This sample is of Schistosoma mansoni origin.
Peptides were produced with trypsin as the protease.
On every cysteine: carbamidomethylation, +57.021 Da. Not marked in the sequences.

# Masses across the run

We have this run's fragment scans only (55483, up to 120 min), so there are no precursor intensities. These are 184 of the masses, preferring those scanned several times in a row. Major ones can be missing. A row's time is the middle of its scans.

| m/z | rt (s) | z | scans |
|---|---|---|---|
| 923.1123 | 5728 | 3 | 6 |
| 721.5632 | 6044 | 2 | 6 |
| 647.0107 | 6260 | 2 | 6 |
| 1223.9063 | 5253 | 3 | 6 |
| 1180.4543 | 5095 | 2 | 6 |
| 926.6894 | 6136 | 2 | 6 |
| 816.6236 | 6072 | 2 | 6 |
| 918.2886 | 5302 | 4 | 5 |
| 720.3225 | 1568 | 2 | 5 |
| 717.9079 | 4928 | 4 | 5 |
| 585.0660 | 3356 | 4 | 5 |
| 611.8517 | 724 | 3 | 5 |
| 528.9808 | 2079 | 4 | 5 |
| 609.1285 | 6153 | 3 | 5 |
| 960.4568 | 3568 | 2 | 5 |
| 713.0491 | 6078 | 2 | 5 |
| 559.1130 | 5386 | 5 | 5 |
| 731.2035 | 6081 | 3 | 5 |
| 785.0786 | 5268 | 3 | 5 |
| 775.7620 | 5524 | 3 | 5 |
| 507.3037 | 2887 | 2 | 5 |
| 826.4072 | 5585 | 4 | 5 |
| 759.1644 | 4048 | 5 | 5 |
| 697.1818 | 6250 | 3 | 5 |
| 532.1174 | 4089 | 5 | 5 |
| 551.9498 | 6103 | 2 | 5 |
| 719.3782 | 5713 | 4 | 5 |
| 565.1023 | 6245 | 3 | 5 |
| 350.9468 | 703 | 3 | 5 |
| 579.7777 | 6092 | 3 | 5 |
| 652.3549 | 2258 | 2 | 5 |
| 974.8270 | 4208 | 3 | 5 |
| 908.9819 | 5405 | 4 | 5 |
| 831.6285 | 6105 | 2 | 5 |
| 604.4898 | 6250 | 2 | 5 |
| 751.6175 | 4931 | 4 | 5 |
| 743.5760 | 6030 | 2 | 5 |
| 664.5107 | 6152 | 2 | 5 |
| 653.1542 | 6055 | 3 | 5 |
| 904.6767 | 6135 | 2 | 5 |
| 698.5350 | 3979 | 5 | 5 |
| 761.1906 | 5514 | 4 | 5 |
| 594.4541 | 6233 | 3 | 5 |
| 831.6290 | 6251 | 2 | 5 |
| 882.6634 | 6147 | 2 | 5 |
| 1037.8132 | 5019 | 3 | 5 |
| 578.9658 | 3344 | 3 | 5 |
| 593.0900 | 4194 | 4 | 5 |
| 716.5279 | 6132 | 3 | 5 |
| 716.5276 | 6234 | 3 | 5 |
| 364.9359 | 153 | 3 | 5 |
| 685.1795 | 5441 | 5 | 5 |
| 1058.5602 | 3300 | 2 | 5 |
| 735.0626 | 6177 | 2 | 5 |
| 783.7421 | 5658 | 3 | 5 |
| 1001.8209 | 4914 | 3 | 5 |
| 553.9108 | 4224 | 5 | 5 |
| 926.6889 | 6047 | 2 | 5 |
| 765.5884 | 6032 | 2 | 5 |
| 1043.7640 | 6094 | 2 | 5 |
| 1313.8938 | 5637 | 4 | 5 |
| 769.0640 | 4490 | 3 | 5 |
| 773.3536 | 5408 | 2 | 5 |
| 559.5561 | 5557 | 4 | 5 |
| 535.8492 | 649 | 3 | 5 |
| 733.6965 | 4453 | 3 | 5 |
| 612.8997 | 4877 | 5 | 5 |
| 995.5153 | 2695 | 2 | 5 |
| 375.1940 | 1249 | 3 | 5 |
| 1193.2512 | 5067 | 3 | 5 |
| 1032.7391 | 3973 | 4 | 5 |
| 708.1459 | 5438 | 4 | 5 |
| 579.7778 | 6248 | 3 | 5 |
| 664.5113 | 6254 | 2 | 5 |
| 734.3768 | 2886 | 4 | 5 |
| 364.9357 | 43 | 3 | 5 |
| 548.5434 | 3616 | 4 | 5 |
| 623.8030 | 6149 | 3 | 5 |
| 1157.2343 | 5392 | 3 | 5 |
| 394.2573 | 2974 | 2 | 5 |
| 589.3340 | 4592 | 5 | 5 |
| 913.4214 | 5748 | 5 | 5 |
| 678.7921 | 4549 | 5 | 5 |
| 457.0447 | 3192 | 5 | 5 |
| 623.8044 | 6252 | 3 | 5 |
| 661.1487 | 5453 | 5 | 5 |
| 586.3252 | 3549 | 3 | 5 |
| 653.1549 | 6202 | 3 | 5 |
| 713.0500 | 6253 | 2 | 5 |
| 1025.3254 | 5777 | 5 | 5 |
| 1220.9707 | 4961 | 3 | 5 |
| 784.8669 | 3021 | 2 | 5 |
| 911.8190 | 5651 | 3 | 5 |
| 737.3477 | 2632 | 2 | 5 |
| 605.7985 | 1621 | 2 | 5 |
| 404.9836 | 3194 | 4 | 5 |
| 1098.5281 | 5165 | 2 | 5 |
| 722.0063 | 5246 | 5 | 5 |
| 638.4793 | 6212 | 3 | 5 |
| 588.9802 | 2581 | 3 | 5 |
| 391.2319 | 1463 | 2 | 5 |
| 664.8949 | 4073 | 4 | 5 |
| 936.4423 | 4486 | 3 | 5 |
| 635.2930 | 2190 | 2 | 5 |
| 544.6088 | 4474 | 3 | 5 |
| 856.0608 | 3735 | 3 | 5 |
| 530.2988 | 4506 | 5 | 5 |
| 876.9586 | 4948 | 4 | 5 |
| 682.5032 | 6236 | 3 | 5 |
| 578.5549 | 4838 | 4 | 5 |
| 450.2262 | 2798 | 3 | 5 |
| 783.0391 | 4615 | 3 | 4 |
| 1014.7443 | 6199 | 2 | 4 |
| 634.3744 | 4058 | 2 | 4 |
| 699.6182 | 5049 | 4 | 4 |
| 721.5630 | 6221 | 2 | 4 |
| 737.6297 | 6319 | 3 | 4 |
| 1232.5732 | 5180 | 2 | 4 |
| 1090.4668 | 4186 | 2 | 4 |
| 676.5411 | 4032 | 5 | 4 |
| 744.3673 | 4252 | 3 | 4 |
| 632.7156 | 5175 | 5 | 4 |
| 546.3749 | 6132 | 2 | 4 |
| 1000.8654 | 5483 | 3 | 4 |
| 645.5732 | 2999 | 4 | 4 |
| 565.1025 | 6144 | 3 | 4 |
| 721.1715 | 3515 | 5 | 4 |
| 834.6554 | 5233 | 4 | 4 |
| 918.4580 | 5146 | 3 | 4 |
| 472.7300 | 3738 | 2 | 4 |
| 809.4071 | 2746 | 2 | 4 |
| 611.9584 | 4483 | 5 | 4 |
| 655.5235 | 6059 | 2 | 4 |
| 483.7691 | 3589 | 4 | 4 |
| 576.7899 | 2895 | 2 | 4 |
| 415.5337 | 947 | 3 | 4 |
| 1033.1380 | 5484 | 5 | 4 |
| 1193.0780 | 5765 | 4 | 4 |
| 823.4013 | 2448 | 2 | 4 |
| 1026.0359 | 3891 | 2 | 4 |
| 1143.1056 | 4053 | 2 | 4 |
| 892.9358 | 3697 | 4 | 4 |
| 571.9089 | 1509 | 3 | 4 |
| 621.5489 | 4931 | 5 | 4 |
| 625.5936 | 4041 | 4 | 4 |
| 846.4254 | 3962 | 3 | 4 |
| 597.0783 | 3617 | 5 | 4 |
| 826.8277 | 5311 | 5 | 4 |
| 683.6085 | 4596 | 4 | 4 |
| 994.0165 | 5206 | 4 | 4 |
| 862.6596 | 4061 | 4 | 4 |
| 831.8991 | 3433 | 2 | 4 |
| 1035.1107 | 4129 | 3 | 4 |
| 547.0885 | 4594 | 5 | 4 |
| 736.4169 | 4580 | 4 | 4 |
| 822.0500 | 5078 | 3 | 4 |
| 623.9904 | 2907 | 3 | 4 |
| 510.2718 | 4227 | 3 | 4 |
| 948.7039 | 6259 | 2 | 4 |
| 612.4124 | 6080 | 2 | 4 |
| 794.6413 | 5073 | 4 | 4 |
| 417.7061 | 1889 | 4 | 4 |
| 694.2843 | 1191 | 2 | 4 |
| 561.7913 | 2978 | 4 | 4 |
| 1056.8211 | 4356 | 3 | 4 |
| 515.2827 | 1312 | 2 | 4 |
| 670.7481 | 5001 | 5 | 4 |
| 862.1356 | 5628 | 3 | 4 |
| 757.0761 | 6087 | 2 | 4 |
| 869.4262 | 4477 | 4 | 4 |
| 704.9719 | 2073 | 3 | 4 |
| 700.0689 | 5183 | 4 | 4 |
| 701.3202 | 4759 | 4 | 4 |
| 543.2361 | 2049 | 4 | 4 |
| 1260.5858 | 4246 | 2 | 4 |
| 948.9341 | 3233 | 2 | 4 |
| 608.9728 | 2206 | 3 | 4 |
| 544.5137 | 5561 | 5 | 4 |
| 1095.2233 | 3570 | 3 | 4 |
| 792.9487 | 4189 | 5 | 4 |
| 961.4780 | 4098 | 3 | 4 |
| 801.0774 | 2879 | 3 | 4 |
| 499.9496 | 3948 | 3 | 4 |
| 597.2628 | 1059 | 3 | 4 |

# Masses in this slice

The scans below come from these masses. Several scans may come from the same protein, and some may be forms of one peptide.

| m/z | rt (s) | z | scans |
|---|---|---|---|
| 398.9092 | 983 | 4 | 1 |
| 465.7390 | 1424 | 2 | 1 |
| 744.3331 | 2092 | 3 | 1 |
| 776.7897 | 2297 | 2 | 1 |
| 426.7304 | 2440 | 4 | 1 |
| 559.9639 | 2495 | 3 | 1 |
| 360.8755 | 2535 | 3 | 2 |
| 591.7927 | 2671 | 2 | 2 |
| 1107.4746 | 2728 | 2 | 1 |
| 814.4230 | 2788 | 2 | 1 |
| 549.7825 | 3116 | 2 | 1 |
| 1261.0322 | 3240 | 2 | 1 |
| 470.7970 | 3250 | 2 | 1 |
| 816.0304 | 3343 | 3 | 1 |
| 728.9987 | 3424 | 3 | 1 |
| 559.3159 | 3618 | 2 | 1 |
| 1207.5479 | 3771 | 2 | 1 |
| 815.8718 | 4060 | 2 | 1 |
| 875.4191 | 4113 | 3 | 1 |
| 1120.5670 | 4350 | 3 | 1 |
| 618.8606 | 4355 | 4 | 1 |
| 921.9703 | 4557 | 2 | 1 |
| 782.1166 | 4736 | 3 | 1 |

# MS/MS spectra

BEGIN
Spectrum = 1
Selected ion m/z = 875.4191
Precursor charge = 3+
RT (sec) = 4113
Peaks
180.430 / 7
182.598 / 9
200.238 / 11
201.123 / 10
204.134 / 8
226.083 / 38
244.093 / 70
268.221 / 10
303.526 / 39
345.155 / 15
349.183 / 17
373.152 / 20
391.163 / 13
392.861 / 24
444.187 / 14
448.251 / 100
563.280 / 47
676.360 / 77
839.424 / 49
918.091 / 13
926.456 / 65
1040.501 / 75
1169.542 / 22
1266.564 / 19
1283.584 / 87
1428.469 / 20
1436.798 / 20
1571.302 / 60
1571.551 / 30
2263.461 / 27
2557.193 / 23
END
Candidates, best first:
  ENFAGCIHSILVNENSYLDVSSR | high
Assigned peaks: 448.251: y4 | 1283.584: y11 | 676.360: y6 | 1040.501: y9 | 244.093: b2 | 926.456: y8 | 839.424: y7 | 563.280: y5 | 226.083: b2-H2O | 1169.542: y10 | 373.152: b3-H2O | 1266.564: y11-NH3 | 349.183: y3 | 444.187: b4-H2O | 391.163: b3 | 201.123: SI internal

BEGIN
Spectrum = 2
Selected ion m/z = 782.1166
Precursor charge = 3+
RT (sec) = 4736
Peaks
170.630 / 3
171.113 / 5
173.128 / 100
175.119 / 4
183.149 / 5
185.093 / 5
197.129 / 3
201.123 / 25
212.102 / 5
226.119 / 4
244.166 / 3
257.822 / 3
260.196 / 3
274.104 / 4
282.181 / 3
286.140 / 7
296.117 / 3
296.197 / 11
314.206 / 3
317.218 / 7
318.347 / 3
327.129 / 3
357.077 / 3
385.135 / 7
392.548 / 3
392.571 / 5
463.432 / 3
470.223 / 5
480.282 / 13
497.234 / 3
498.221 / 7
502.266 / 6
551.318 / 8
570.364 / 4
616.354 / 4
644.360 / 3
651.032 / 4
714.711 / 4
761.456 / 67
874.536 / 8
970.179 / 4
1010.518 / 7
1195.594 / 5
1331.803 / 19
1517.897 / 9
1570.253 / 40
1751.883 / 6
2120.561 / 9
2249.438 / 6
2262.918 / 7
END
Candidates, best first:
  SIQTDGLLWGASKLIPLAYGIK | fairly high
Assigned peaks: 173.128: a2 | 761.456: y7 | 201.123: b2 | 480.282: y4 | 551.318: y5 | 874.536: y8 | 317.218: y3 | 286.140: DGL internal | 502.266: PLAYG internal | 171.113: GL internal | 274.104: TDG internal | 282.181: PLA internal | 260.196: y2

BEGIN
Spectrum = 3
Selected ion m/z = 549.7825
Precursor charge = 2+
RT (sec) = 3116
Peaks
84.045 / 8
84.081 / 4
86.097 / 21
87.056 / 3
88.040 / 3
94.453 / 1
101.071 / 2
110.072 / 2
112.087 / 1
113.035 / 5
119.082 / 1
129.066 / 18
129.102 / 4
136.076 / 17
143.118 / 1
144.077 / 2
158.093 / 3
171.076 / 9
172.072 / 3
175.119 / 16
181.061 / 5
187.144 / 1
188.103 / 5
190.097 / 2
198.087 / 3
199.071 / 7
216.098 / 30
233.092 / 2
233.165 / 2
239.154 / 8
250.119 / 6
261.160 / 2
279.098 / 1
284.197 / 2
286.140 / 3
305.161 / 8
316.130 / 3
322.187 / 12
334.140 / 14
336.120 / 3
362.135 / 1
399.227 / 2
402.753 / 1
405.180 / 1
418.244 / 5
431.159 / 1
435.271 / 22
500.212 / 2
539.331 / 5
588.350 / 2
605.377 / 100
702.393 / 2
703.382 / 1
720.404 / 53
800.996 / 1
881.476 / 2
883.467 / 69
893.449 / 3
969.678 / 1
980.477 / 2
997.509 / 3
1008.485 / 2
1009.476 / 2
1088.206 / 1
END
Candidates, best first:
  TNYDGILFR | high
Assigned peaks: 605.377: y5 | 883.467: y7 | 720.404: y6 | 216.098: b2 | 435.271: y3 | 86.097: imm(L/I) | 136.076: imm(Y) | 175.119: y1 | 322.187: y2 | 305.161: y2-NH3 | 199.071: b2-NH3 | 418.244: y3-NH3 | 188.103: a2 | 87.056: imm(N) | 198.087: b2-H2O | 286.140: DGI internal | 997.509: y8 | 158.093: y1-NH3 | 88.040: imm(D) | 336.120: YDG internal | 980.477: y8-NH3 | 284.197: GIL internal | 588.350: y5-NH3 | 233.165: LF-CO internal | 261.160: LF internal | 702.393: y6-H2O | 399.227: DGIL internal | 703.382: y6-NH3 | 112.087: imm(R-NH3) | 279.098: YD internal | 362.135: b3-NH3

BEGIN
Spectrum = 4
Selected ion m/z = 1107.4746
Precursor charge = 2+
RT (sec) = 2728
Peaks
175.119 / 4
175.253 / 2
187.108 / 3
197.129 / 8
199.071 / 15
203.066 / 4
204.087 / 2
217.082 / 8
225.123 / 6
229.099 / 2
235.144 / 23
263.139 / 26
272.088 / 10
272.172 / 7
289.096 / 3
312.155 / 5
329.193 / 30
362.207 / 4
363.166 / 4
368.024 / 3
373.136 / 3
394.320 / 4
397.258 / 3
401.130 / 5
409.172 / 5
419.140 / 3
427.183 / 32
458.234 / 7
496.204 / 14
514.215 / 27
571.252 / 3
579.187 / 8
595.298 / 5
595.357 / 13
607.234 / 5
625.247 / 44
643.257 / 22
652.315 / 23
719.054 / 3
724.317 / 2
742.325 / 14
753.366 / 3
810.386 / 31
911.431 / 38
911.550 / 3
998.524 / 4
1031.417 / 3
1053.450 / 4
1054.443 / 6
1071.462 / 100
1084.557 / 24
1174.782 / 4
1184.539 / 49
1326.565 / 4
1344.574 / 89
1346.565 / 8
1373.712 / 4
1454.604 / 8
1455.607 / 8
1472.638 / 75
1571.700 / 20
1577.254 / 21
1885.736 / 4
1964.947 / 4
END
Candidates, best first:
  (-17.03)-QISDSEVQCICTGTGHEGPR | fairly high
Assigned peaks: 1071.462: y10 | 1344.574: y12 | 1472.638: y13 | 1184.539: y11 | 625.247: b6-H2O | 911.431: y9 | 427.183: b4 | 810.386: y8 | 329.193: y3 | 514.215: b5 | 652.315: y6 | 643.257: b6 | 1571.700: y14 | 199.071: SE-H2O internal | 496.204: b5-H2O | 742.325: b7 | 1455.607: y13-NH3 | 217.082: SE internal | 197.129: a2 | 458.234: y4 | 272.172: y2 | 225.123: b2 | 1054.443: y10-NH3 | 409.172: b4-H2O | 312.155: b3 | 595.298: y5 | 1053.450: y10-H2O | 203.066: SD internal | 1326.565: y12-H2O | 175.119: y1 | 419.140: SDSE internal | 289.096: QC internal | 753.366: y7 | 724.317: b7-H2O

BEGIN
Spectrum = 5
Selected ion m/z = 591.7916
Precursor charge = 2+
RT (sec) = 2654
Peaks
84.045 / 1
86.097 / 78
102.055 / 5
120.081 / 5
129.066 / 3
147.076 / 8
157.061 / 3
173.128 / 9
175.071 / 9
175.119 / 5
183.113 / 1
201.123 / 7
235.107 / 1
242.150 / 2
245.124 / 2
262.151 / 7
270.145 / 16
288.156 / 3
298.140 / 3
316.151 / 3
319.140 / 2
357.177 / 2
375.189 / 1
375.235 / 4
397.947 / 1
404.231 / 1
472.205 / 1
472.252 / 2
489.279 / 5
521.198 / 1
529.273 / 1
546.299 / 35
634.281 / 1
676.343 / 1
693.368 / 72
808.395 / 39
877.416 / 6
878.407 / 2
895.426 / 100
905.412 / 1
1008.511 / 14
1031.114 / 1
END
Candidates, best first:
  SSLSDFGNISR | high
Assigned peaks: 895.426: y8 | 86.097: imm(L/I) | 693.368: y6 | 808.395: y7 | 546.299: y5 | 270.145: b3-H2O | 1008.511: y9 | 173.128: SL-CO internal | 175.071: b2 | 147.076: a2 | 201.123: SL internal | 262.151: y2 | 877.416: y8-H2O | 175.119: y1 | 120.081: imm(F) | 489.279: y4 | 375.235: y3 | 157.061: b2-H2O | 298.140: LSD-H2O internal | 288.156: b3 | 316.151: LSD internal | 245.124: y2-NH3 | 319.140: FGN internal | 357.177: b4-H2O | 878.407: y8-NH3 | 472.252: y4-NH3 | 676.343: y6-NH3 | 529.273: y5-NH3 | 375.189: b4 | 183.113: SL-H2O internal | 472.205: b5-H2O

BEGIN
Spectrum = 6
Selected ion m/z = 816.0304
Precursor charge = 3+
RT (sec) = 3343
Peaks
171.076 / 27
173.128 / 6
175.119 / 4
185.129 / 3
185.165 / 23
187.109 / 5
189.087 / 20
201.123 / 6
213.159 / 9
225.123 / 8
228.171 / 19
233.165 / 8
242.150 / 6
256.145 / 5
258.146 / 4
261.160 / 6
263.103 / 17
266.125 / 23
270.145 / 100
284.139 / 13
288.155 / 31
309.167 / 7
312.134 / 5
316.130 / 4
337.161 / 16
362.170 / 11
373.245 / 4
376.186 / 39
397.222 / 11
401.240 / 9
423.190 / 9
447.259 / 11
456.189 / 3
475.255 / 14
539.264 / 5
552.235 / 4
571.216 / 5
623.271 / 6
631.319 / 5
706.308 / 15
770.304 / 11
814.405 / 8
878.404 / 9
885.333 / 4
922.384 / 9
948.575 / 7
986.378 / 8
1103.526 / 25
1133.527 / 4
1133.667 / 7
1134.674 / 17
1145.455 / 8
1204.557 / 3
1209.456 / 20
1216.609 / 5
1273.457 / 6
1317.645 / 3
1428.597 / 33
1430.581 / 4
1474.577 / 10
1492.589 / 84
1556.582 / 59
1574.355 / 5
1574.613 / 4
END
Candidates, best first:
  STVIFDVKPWGDDTDM(+15.99)AEM(+15.99)EK | high
Assigned peaks: 270.145: b3-H2O | 1492.589: y13-CH4SO | 1556.582: y13 | 376.186: IFD internal | 288.155: b3 | 171.076: b2-H2O | 189.087: b2 | 1209.456: y11-CH4SO | 706.308: y6-CH4SO | 475.255: VIFD internal | 362.170: FDV internal | 770.304: y6 | 423.190: y3 | 922.384: y8-CH4SO | 401.240: b4 | 986.378: y8 | 1273.457: y11 | 623.271: y5 | 571.216: PWGDD internal | 885.333: y7 | 552.235: y4 | 373.245: a4 | 258.146: y2-H2O | 456.189: PWGD internal

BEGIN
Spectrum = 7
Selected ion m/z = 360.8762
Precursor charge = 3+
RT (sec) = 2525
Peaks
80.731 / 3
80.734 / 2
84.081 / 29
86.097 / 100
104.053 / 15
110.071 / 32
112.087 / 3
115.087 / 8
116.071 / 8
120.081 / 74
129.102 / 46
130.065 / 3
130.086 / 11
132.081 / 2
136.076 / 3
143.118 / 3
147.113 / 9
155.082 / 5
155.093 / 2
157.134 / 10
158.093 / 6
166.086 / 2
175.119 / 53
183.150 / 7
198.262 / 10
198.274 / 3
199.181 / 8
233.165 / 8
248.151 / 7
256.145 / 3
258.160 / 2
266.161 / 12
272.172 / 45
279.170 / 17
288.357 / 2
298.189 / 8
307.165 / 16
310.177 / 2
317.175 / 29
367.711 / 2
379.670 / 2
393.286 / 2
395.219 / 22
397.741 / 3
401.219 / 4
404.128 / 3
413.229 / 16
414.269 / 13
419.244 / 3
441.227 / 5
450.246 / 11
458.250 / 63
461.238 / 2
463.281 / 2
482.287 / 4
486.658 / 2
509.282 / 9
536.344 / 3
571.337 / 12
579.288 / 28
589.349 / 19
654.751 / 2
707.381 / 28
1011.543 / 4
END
Candidates, best first:
  HKFPIWPR | high
Assigned peaks: 86.097: imm(L/I) | 120.081: imm(F) | 458.250: y3 | 175.119: y1 | 272.172: y2 | 110.071: imm(H) | 84.081: imm(K-NH3) | 395.219: b3-H2O | 413.229: b3 | 266.161: b2 | 571.337: y4 | 248.151: b2-H2O | 158.093: y1-NH3 | 441.227: y3-NH3 | 112.087: imm(R-NH3)

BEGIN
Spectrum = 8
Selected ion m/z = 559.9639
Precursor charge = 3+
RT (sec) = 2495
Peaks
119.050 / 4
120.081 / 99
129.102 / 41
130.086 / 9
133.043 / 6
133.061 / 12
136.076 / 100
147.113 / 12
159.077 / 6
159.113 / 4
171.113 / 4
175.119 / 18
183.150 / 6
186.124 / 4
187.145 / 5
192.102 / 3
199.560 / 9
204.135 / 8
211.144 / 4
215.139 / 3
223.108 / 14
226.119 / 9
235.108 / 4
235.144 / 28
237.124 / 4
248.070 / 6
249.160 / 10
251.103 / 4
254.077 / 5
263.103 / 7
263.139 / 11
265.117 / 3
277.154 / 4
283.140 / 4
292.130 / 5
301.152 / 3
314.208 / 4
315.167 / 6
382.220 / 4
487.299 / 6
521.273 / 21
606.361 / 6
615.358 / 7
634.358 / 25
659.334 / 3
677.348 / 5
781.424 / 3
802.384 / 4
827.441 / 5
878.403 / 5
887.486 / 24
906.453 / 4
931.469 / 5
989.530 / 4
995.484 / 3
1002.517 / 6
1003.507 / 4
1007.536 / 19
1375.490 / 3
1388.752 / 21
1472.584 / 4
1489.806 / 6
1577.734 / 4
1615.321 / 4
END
Candidates, best first:
  VYLGGSVDPIKDTEGK | fairly high
Assigned peaks: 136.076: imm(Y) | 129.102: y1-H2O | 235.144: a2 | 887.486: y8 | 147.113: y1 | 263.139: b2 | 130.086: y1-NH3 | 204.135: y2 | 315.167: y3-H2O | 1002.517: y9 | 677.348: y6 | 186.124: y2-H2O | 659.334: y6-H2O | 301.152: GGSV internal
Apparently also in the isolation window: KTGAYLFDCSYTPQRPGTHQVNVR [z=5] - 175.119: y1 | 487.299: y4 | 521.273: b5 | 615.358: y5 | 634.358: b6 | 781.424: b7 | 1007.536: y9 | 1388.752: y12 | 1489.806: y13

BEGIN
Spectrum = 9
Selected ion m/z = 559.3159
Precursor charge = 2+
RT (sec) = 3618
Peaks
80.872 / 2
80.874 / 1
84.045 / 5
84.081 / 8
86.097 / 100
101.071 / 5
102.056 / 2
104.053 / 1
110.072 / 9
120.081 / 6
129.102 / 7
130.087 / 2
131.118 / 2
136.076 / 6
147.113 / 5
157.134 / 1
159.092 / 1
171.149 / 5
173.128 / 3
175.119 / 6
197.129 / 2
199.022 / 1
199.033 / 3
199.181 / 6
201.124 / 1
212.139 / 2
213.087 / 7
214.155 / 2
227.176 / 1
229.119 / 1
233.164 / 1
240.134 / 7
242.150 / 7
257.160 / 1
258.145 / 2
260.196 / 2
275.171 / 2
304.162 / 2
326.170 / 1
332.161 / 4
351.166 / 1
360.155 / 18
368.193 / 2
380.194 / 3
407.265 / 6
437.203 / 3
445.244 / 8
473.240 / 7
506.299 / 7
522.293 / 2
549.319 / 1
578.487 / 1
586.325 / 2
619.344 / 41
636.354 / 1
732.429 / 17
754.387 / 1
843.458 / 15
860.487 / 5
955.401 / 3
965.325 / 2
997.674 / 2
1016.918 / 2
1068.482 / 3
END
Candidates, best first:
  GSIQLPDFIK | high
Assigned peaks: 86.097: imm(L/I) | 619.344: y5 | 360.155: PDF internal | 732.429: y6 | 843.458: y7-NH3 | 84.081: imm(K-NH3) | 213.087: PD internal | 129.102: y1-H2O | 242.150: IQ internal | 240.134: b3-H2O | 473.240: LPDF internal | 407.265: y3 | 120.081: imm(F) | 84.045: imm(Q-NH3) | 101.071: imm(Q) | 147.113: y1 | 860.487: y7 | 173.128: SI-CO internal | 130.087: y1-NH3 | 522.293: y4 | 258.145: b3 | 368.193: b4-H2O | 260.196: y2 | 214.155: IQ-CO internal | 326.170: LPD internal | 201.124: SI internal

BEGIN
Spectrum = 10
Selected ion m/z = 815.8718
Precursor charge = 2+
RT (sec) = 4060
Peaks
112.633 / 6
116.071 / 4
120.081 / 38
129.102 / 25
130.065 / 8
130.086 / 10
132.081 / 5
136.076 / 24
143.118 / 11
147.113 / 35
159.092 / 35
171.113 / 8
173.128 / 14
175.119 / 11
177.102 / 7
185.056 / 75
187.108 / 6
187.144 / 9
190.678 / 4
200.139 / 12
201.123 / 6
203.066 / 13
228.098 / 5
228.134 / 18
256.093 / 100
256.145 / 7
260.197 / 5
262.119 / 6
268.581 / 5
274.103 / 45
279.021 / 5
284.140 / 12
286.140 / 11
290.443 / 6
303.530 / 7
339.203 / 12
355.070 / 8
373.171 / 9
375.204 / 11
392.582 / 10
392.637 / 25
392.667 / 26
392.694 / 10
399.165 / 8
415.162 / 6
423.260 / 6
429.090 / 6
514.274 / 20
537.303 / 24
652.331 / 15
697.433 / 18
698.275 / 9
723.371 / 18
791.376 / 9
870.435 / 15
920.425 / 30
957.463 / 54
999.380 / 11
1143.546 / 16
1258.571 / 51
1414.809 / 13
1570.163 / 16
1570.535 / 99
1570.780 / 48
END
Candidates, best first:
  DSAVDWSFADNYIK | high
Assigned peaks: 256.093: b3-H2O | 185.056: b2-H2O | 957.463: y8 | 1258.571: y10 | 274.103: b3 | 120.081: imm(F) | 159.092: imm(W) | 147.113: y1 | 129.102: y1-H2O | 136.076: imm(Y) | 537.303: y4 | 723.371: y6 | 1143.546: y9 | 652.331: y5 | 870.435: y7 | 203.066: b2 | 143.118: AV-CO internal | 286.140: AVD internal | 130.086: y1-NH3 | 373.171: b4 | 171.113: AV internal | 423.260: y3 | 260.197: y2

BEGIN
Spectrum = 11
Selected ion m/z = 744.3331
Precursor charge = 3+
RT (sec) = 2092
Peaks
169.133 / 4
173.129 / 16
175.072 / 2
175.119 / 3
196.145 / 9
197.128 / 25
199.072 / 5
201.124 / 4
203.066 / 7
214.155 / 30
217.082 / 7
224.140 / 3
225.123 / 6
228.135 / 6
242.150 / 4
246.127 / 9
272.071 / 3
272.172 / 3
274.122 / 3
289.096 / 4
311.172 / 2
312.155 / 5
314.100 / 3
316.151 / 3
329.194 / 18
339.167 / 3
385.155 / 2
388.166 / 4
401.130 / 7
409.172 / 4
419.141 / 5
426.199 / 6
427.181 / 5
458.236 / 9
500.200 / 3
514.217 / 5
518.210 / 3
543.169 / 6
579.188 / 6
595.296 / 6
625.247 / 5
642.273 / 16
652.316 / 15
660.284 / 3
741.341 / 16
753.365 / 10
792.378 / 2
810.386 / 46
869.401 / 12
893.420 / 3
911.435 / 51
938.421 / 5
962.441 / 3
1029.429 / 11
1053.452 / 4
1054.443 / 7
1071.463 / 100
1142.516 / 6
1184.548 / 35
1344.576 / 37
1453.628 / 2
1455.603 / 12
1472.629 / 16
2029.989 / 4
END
Against scan 4, this peptide measures about 17.04 Da heavier. The peaks in common include scan 4's y6, y7, y8, y9, y10, y11, y12 and y13. Shifted by that mass: scan 4's b6 to 660.284.
Candidates, best first:
  QISDSEVQCICTGTGHEGPR | high
Assigned peaks: 1071.463: y10 | 911.435: y9 | 810.386: y8 | 1344.576: y12 | 1184.548: y11 | 214.155: a2 | 329.194: y3 | 1472.629: y13 | 173.129: IS-CO internal | 642.273: b6-H2O | 741.341: b7-H2O | 652.316: y6 | 1455.603: y13-NH3 | 869.401: b8-H2O | 1029.429: b9-H2O | 753.365: y7 | 458.236: y4 | 246.127: CI-CO internal | 1054.443: y10-NH3 | 217.082: SE internal | 203.066: SD internal | 595.296: y5 | 426.199: b4-H2O | 228.135: VQ internal | 1142.516: b10-H2O | 225.123: b2-NH3 | 199.072: SE-H2O internal | 312.155: b3-NH3 | 427.181: b4-NH3 | 419.141: SDSE internal | 514.217: b5-NH3 | 201.124: IS internal | 1053.452: y10-H2O | 289.096: QC internal | 388.166: VQC internal | 242.150: b2 | 316.151: ISD internal | 274.122: CI internal | 224.140: b2-H2O | 175.119: y1 | 660.284: b6 | 893.420: y9-H2O | 272.172: y2 | 175.072: SD-CO internal | 792.378: y8-H2O | 311.172: b3-H2O

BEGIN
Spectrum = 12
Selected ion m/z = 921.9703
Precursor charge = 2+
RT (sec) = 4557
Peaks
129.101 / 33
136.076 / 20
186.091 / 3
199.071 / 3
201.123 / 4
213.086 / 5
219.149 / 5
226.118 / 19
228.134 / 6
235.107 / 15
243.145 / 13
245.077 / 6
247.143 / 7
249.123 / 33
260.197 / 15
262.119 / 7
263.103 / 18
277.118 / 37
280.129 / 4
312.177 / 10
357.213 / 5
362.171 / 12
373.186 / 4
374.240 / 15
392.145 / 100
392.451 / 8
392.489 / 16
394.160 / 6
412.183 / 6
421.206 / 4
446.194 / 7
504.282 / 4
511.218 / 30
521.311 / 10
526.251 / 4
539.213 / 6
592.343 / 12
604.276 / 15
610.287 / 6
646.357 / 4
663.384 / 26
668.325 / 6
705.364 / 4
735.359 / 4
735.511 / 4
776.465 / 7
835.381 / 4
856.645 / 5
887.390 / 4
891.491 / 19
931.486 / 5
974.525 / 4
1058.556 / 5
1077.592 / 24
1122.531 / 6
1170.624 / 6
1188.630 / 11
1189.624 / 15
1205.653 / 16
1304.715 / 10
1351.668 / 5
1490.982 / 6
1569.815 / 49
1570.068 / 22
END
Candidates, best first:
  FEDFVQSVDIAAFNKL | high
Assigned peaks: 392.145: b3 | 277.118: b2 | 249.123: a2 | 511.218: a4 | 663.384: y6 | 1077.592: y10 | 891.491: y8 | 263.103: DF internal | 1205.653: y11 | 260.197: y2 | 374.240: y3 | 1189.624: y11-NH3 M+1 | 235.107: DF-CO internal | 243.145: NK internal | 592.343: y5 | 362.171: DFV internal | 1188.630: y11-NH3 | 1304.715: y12 | 521.311: y4 | 776.465: y7 | 262.119: FN internal | 247.143: FV internal | 228.134: VQ internal | 539.213: b4 | 245.077: ED internal | 357.213: y3-NH3 | 219.149: FV-CO internal | 504.282: y4-NH3 | 646.357: y6-NH3

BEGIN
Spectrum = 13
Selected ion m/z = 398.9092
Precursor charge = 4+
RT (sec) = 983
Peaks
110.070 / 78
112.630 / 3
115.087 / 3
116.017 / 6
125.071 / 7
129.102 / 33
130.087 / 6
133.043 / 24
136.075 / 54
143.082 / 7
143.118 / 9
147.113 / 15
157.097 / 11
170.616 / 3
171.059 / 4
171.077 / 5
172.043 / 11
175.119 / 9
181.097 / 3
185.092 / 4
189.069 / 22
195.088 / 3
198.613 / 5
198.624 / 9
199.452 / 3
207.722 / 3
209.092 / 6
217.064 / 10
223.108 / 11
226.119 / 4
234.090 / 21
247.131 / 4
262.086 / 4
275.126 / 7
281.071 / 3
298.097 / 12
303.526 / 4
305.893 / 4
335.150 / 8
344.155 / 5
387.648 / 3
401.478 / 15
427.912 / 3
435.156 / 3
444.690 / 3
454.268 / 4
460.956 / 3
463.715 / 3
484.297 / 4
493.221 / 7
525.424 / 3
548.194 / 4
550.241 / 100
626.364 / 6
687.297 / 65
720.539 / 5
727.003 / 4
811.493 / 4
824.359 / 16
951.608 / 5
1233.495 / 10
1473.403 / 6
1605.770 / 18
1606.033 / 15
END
Candidates, best first:
  CTPSYCHHGGTCR | high
Assigned peaks: 550.241: y5 | 110.070: imm(H) | 687.297: y6 | 136.075: imm(Y) | 133.043: a1 | 234.090: a2 | 824.359: y7 | 298.097: CH internal | 157.097: PS-CO internal | 175.119: y1 | 335.150: y2 | 493.221: y4 | 275.126: HH internal | 344.155: y6++ | 247.131: HH-CO internal | 262.086: b2 | 185.092: PS internal | 548.194: SYCH internal | 435.156: CHH internal | 195.088: HG internal

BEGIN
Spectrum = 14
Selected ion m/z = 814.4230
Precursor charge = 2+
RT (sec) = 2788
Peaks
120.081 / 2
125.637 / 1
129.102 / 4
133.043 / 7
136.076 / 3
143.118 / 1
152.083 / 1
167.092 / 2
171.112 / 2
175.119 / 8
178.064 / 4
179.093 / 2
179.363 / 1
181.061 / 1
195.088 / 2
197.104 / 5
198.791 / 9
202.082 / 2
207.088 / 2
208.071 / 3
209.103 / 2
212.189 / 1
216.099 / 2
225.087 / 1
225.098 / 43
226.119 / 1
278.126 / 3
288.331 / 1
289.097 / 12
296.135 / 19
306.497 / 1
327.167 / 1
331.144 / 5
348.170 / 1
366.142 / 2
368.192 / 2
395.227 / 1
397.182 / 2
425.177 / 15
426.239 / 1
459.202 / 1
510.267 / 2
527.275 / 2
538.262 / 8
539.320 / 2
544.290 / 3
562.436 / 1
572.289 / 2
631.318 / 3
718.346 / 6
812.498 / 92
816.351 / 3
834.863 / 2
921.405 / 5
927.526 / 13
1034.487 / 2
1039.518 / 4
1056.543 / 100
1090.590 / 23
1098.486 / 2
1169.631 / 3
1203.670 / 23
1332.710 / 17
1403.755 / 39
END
Candidates, best first:
  SHAELYDPTQVIVR | high
Assigned peaks: 812.498: y7 | 225.098: b2 | 1403.755: y12 | 1203.670: y10 | 1090.590: y9 | 296.135: b3 | 1332.710: y11 | 425.177: b4 | 927.526: y8 | 538.262: b5 | 175.119: y1 | 197.104: a2 | 278.126: b3-H2O | 136.076: imm(Y) | 816.351: b7 | 539.320: PTQVI internal | 510.267: a5 | 397.182: a4 | 209.103: HA internal | 207.088: b2-H2O | 327.167: PTQ internal

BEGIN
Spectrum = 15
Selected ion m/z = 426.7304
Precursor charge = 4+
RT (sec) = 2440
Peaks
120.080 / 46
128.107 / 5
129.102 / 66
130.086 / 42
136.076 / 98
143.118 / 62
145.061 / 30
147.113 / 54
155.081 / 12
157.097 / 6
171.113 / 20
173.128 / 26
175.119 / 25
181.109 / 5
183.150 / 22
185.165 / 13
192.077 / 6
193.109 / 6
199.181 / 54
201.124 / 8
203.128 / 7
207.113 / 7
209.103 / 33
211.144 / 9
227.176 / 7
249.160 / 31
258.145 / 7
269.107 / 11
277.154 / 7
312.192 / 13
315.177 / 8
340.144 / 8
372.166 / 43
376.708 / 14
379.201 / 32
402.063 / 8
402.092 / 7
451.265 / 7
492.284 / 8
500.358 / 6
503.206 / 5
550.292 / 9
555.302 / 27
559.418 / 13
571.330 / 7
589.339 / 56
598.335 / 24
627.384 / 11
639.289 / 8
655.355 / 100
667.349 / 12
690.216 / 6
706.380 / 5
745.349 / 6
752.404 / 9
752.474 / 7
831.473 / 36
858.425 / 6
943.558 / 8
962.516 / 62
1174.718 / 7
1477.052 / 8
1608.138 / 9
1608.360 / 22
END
Candidates, best first:
  SGLIYAHMNKPITMK | high
Assigned peaks: 136.076: imm(Y) | 129.102: y1-H2O | 962.516: y8 | 589.339: y5 | 147.113: y1 | 372.166: YAH internal | 130.086: y1-NH3 | 831.473: y7 | 379.201: y3 | 145.061: b2 | 312.192: PIT internal | 550.292: y9++ | 492.284: y4 | 340.144: AHM internal | 258.145: b3 | 571.330: y5-H2O | 503.206: YAHM internal
Apparently also in the isolation window: TPGFLYR [z=2] - 175.119: y1 | 451.265: y3 | 598.335: y4 | 655.355: y5 | 752.404: y6

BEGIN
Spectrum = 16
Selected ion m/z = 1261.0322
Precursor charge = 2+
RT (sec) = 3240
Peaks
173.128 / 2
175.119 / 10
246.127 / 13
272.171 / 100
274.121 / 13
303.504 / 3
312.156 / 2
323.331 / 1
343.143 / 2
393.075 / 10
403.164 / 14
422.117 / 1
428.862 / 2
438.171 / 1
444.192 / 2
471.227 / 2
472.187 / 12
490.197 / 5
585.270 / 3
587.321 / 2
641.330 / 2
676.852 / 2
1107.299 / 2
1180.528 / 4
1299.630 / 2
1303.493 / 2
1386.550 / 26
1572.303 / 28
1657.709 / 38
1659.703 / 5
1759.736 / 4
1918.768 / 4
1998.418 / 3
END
Candidates, best first:
  CLESICTPGYCGYGGVCTVDPR | fairly high
Assigned peaks: 272.171: y2 | 1657.709: y15 | 403.164: b3 | 246.127: a2 | 274.121: b2 | 472.187: b4-H2O | 175.119: y1 | 490.197: b4 | 1918.768: y17 | 1180.528: y11 | 585.270: b5-H2O | 312.156: VDP internal | 587.321: y5

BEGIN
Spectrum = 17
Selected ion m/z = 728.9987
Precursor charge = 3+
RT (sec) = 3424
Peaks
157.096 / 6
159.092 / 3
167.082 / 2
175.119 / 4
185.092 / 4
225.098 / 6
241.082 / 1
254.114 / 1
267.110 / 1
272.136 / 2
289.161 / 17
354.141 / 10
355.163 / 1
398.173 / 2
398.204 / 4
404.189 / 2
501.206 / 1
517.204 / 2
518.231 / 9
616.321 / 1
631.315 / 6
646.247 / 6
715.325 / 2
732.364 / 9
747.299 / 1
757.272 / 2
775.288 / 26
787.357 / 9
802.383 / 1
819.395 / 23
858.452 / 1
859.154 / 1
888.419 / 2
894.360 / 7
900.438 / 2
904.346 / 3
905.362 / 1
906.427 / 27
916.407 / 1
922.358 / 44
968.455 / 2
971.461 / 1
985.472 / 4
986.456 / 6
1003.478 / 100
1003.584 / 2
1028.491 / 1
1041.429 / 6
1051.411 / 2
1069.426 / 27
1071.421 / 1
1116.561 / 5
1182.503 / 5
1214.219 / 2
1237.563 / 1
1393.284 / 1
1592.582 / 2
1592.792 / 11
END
Candidates, best first:
  SHEYEEFFLPSSTLNDNR | high
Assigned peaks: 1003.478: y9 | 922.358: b7 | 906.427: y8 | 1069.426: b8 | 775.288: b6 | 819.395: y7 | 289.161: y2 | 354.141: b3 | 732.364: y6 | 518.231: y4 | 894.360: a7 | 225.098: b2 | 986.456: y9-NH3 | 631.315: y5 | 1041.429: a8 | 157.096: PS-CO internal | 646.247: b5 | 1182.503: b9 | 1116.561: y10 | 175.119: y1 | 985.472: y9-H2O | 185.092: PS internal | 904.346: b7-H2O | 167.082: PS-H2O internal | 272.136: y2-NH3 | 1051.411: b8-H2O | 517.204: b4 | 757.272: b6-H2O | 404.189: y3 | 888.419: y8-H2O | 267.110: HE internal | 747.299: a6 | 501.206: y4-NH3

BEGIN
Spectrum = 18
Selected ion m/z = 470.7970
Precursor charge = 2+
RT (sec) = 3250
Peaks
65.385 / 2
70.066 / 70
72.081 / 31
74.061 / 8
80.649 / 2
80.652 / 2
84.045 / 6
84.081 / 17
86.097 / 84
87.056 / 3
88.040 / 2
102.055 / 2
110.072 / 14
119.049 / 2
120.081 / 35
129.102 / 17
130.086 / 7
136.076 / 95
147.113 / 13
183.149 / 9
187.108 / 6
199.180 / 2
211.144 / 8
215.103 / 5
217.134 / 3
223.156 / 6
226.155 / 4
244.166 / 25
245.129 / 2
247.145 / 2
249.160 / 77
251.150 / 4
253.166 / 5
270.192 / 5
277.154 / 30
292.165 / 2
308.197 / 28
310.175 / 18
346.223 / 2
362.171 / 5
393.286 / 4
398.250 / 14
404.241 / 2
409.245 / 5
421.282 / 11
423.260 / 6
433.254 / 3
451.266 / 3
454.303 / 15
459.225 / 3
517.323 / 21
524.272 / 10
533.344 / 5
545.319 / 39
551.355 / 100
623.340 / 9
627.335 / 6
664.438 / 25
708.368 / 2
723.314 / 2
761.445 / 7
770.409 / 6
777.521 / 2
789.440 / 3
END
Candidates, best first:
  YLLPPLPK | high
Assigned peaks: 551.355: y5 | 136.076: imm(Y) | 86.097: imm(L/I) | 249.160: a2 | 70.066: imm(P) | 277.154: b2 | 308.197: LPP internal | 244.166: y2 | 664.438: y6 | 84.081: imm(K-NH3) | 129.102: y1-H2O | 454.303: y4 | 147.113: y1 | 421.282: LLPP internal | 183.149: LP-CO internal | 211.144: LP internal | 130.086: y1-NH3 | 226.155: y2-H2O | 777.521: y7

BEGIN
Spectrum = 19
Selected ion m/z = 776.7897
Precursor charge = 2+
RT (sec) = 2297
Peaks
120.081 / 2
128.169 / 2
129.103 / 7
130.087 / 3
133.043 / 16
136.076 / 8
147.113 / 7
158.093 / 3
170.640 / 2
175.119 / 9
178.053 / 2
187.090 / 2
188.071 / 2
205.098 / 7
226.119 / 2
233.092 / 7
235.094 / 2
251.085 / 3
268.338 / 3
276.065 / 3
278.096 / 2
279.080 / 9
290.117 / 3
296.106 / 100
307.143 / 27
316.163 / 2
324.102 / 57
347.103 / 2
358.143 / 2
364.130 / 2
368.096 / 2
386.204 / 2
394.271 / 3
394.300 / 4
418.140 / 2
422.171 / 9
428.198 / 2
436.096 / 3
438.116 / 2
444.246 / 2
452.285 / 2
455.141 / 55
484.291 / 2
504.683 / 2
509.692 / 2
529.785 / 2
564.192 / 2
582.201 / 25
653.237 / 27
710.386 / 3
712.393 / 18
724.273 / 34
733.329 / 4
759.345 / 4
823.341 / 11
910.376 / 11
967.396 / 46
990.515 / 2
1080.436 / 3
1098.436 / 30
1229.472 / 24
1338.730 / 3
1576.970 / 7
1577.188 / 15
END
Candidates, best first:
  CYMMGSVAACDCK | high
Assigned peaks: 296.106: a2 | 324.102: b2 | 455.141: b3 | 967.396: y9 | 724.273: y6 | 1098.436: y10 | 653.237: y5 | 307.143: y2 | 582.201: y4 | 1229.472: y11 | 133.043: a1 | 910.376: y8 | 823.341: y7 | 422.171: y3 | 136.076: imm(Y) | 147.113: y1 | 129.103: y1-H2O | 290.117: y2-NH3 | 130.087: y1-NH3 | 436.096: CDC internal | 276.065: CD internal | 564.192: y4-H2O | 347.103: ACD internal | 418.140: AACD internal

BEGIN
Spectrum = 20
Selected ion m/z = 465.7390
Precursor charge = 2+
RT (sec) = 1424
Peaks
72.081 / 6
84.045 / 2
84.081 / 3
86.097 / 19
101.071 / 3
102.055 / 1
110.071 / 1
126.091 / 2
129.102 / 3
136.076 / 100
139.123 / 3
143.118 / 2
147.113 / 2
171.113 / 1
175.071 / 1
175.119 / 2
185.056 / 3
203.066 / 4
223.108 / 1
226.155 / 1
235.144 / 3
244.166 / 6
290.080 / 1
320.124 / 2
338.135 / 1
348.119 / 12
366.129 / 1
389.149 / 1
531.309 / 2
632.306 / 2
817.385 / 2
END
Candidates, best first:
  LGQCEVPK | high
Assigned peaks: 86.097: imm(L/I) | 244.166: y2 | 72.081: imm(V) | 129.102: y1-H2O | 84.081: imm(K-NH3) | 101.071: imm(Q) | 817.385: y7 | 143.118: a2 | 632.306: y5 | 147.113: y1 | 84.045: imm(E-H2O) | 171.113: b2 | 389.149: CEV internal | 102.055: imm(E) | 226.155: y2-H2O

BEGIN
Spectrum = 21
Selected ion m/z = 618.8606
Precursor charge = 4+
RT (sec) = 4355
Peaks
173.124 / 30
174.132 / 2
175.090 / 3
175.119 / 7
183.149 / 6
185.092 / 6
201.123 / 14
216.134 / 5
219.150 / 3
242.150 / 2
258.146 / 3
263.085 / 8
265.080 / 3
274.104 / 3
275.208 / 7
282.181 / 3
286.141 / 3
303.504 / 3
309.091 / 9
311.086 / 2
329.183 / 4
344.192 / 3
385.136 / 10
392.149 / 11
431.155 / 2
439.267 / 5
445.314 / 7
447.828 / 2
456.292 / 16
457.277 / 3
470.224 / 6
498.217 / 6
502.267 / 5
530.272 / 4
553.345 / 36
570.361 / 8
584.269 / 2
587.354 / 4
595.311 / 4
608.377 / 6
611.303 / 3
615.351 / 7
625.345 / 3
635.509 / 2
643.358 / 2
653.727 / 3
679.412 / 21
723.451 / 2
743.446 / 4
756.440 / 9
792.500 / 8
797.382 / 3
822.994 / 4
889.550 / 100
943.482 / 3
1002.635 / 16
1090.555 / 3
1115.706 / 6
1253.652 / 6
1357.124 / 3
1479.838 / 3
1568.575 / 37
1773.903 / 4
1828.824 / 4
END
Relative to scan 2, the neutral mass is about 128.09 Da heavier. The peaks in common include that scan's b2. Moved by the same mass: scan 2's y3 to 445.314 (y4 here), y4 to 608.377 (y5 here), y5 to 679.412 (y6 here), y7 to 889.550 (y8 here), y8 to 1002.635 (y9 here).
Candidates, best first:
  SIQTDGLLWGASKLIPLAYGIKK | high
Assigned peaks: 889.550: y8 | 679.412: y6 | 1002.635: y9 | 201.123: b2 | 792.500: y7 | 445.314: y4 | 275.208: y2 | 615.351: PLAYGI internal | 608.377: y5 | 502.267: PLAYG internal | 822.994: y15++ | 329.183: b3 | 282.181: PLA internal | 286.141: DGL internal | 274.104: TDG internal | 344.192: GASK internal | 584.269: b6-H2O
Apparently also in the isolation window: AMTKFNHFLGKFDLTGIPPALR [z=4] - 175.119: y1 | 456.292: y4 | 553.345: y5 | 723.451: y7 | 1090.555: b9

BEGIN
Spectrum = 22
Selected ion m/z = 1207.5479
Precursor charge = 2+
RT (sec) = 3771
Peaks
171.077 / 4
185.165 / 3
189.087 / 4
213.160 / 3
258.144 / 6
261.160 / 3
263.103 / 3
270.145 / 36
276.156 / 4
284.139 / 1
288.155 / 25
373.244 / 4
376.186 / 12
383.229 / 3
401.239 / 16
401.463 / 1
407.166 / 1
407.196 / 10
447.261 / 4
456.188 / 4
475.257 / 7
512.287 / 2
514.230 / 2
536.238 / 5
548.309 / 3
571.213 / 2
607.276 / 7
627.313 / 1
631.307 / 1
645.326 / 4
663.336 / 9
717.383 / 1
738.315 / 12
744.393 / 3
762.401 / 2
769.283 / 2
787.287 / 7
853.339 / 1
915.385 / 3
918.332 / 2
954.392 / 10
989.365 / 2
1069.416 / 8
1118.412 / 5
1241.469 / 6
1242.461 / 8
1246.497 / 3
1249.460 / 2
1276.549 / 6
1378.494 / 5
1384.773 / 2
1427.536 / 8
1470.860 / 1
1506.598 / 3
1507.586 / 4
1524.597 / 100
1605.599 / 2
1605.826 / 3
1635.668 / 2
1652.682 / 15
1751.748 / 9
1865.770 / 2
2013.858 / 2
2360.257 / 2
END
Compared with scan 6, the neutral mass is about 31.99 Da lighter. Recurring here: scan 6's b2, b3 and b4. Shifted by that mass: that scan's y6 to 738.315, y7 to 853.339, y8 to 954.392, y11 to 1241.469, y13 to 1524.597.
Candidates, best first:
  STVIFDVKPWGDDTDMAEMEK | high
Assigned peaks: 1524.597: y13 | 270.145: b3-H2O | 288.155: b3 | 401.239: b4 | 1652.682: y14 | 376.186: IFD internal | 738.315: y6 | 407.196: y3 | 954.392: y8 | 663.336: b6 | 1751.748: y15 | 1427.536: y12 | 1069.416: y9 | 607.276: y5 | 475.257: VIFD internal | 1241.469: y11 | 258.144: y2-H2O | 536.238: y4 | 189.087: b2 | 373.244: a4 | 171.077: b2-H2O | 456.188: PWGD internal | 645.326: b6-H2O | 276.156: y2 | 744.393: b7-H2O | 261.160: IF internal | 1506.598: y13-H2O | 548.309: b5 | 185.165: VI-CO internal | 213.160: VI internal | 383.229: b4-H2O | 263.103: FD internal | 1635.668: y14-NH3 | 2013.858: y17 | 571.213: PWGDD internal | 762.401: b7 | 853.339: y7 | 284.139: PW internal

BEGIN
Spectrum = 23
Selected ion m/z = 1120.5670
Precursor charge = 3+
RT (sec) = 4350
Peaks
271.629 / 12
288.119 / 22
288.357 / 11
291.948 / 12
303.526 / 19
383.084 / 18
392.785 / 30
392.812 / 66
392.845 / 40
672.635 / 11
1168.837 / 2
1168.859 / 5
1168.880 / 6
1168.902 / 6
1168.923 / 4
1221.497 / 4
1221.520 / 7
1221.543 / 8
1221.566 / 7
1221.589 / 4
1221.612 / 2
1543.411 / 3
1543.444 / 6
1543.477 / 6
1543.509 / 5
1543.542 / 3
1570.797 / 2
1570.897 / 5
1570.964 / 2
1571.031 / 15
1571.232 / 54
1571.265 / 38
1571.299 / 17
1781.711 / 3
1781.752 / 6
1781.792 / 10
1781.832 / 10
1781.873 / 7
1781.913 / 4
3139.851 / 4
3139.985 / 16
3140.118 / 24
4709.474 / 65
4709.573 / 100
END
Candidates, best first: no peptide assigned

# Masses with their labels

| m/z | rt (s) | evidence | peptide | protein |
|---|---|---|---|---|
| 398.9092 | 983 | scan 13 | CTPSYCHHGGTCR | Cell polarity protein (A0A5K4ELY6) |
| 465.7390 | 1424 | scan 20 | LGQCEVPK | Cell polarity protein (A0A5K4ELY6) |
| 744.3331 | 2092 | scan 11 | QISDSEVQCICTGTGHEGPR | Cell polarity protein (A0A5K4ELY6) |
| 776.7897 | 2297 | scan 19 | CYMMGSVAACDCK | Cell polarity protein (A0A5K4ELY6) |
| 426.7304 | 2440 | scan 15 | SGLIYAHMNKPITMK | Cell polarity protein (A0A5K4ELY6) |
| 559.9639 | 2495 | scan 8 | VYLGGSVDPIKDTEGK | Cell polarity protein (A0A5K4ELY6) |
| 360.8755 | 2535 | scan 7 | HKFPIWPR | Cell polarity protein (A0A5K4ELY6) |
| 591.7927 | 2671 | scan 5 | SSLSDFGNISR | Elongation factor 1-beta, putative (A0A3Q0KDY8) |
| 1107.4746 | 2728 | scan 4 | (-17.03)-QISDSEVQCICTGTGHEGPR | Cell polarity protein (A0A5K4ELY6) |
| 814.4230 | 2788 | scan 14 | SHAELYDPTQVIVR | Lysophospholipid acyltransferase 5 (A0A3Q0KSH3) |
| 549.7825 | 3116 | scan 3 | TNYDGILFR | Cell polarity protein (A0A5K4ELY6) |
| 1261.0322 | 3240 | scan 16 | CLESICTPGYCGYGGVCTVDPR | Cell polarity protein (A0A5K4ELY6) |
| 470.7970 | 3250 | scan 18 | YLLPPLPK | Lysophospholipid acyltransferase 5 (A0A3Q0KSH3) |
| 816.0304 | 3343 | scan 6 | STVIFDVKPWGDDTDM(+15.99)AEM(+15.99)EK | Elongation factor 1-beta, putative (A0A3Q0KDY8) |
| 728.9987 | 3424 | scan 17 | SHEYEEFFLPSSTLNDNR | Cell polarity protein (A0A5K4ELY6) |
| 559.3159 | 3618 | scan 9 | GSIQLPDFIK | Lysophospholipid acyltransferase 5 (A0A3Q0KSH3) |
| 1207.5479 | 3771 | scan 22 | STVIFDVKPWGDDTDMAEMEK | Elongation factor 1-beta, putative (A0A3Q0KDY8) |
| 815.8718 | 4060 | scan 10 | DSAVDWSFADNYIK | Lysophospholipid acyltransferase 5 (A0A3Q0KSH3) |
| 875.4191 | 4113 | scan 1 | ENFAGCIHSILVNENSYLDVSSR | Cell polarity protein (A0A5K4ELY6) |
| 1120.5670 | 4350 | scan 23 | no label | - |
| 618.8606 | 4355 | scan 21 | SIQTDGLLWGASKLIPLAYGIKK | Elongation factor 1-beta, putative (A0A3Q0KDY8) |
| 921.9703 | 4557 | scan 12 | FEDFVQSVDIAAFNKL | Elongation factor 1-beta, putative (A0A3Q0KDY8) |
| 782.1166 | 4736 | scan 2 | SIQTDGLLWGASKLIPLAYGIK | Elongation factor 1-beta, putative (A0A3Q0KDY8) |

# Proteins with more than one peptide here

- Scans 1, 3, 4, 7, 8, 11, 13, 15, 16, 17, 19 and 20: 11 peptides of Cell polarity protein (A0A5K4ELY6). These scans cover residues 515-530, 752-774, 787-794, 929-946, 1053-1060, 1070-1084, 1096-1104, 1278-1310, 1367-1379 and 1388-1409 of its 2704 residues.
- Scans 2, 5, 6, 12, 21 and 22: 5 peptides of Elongation factor 1-beta, putative (A0A3Q0KDY8). These scans cover residues 45-55, 129-149, 153-175 and 199-214 of its 214 residues.
- Scans 9, 10, 14 and 18: 4 peptides of Lysophospholipid acyltransferase 5 (A0A3Q0KSH3). These scans cover residues 300-309, 327-354 and 518-525 of its 555 residues.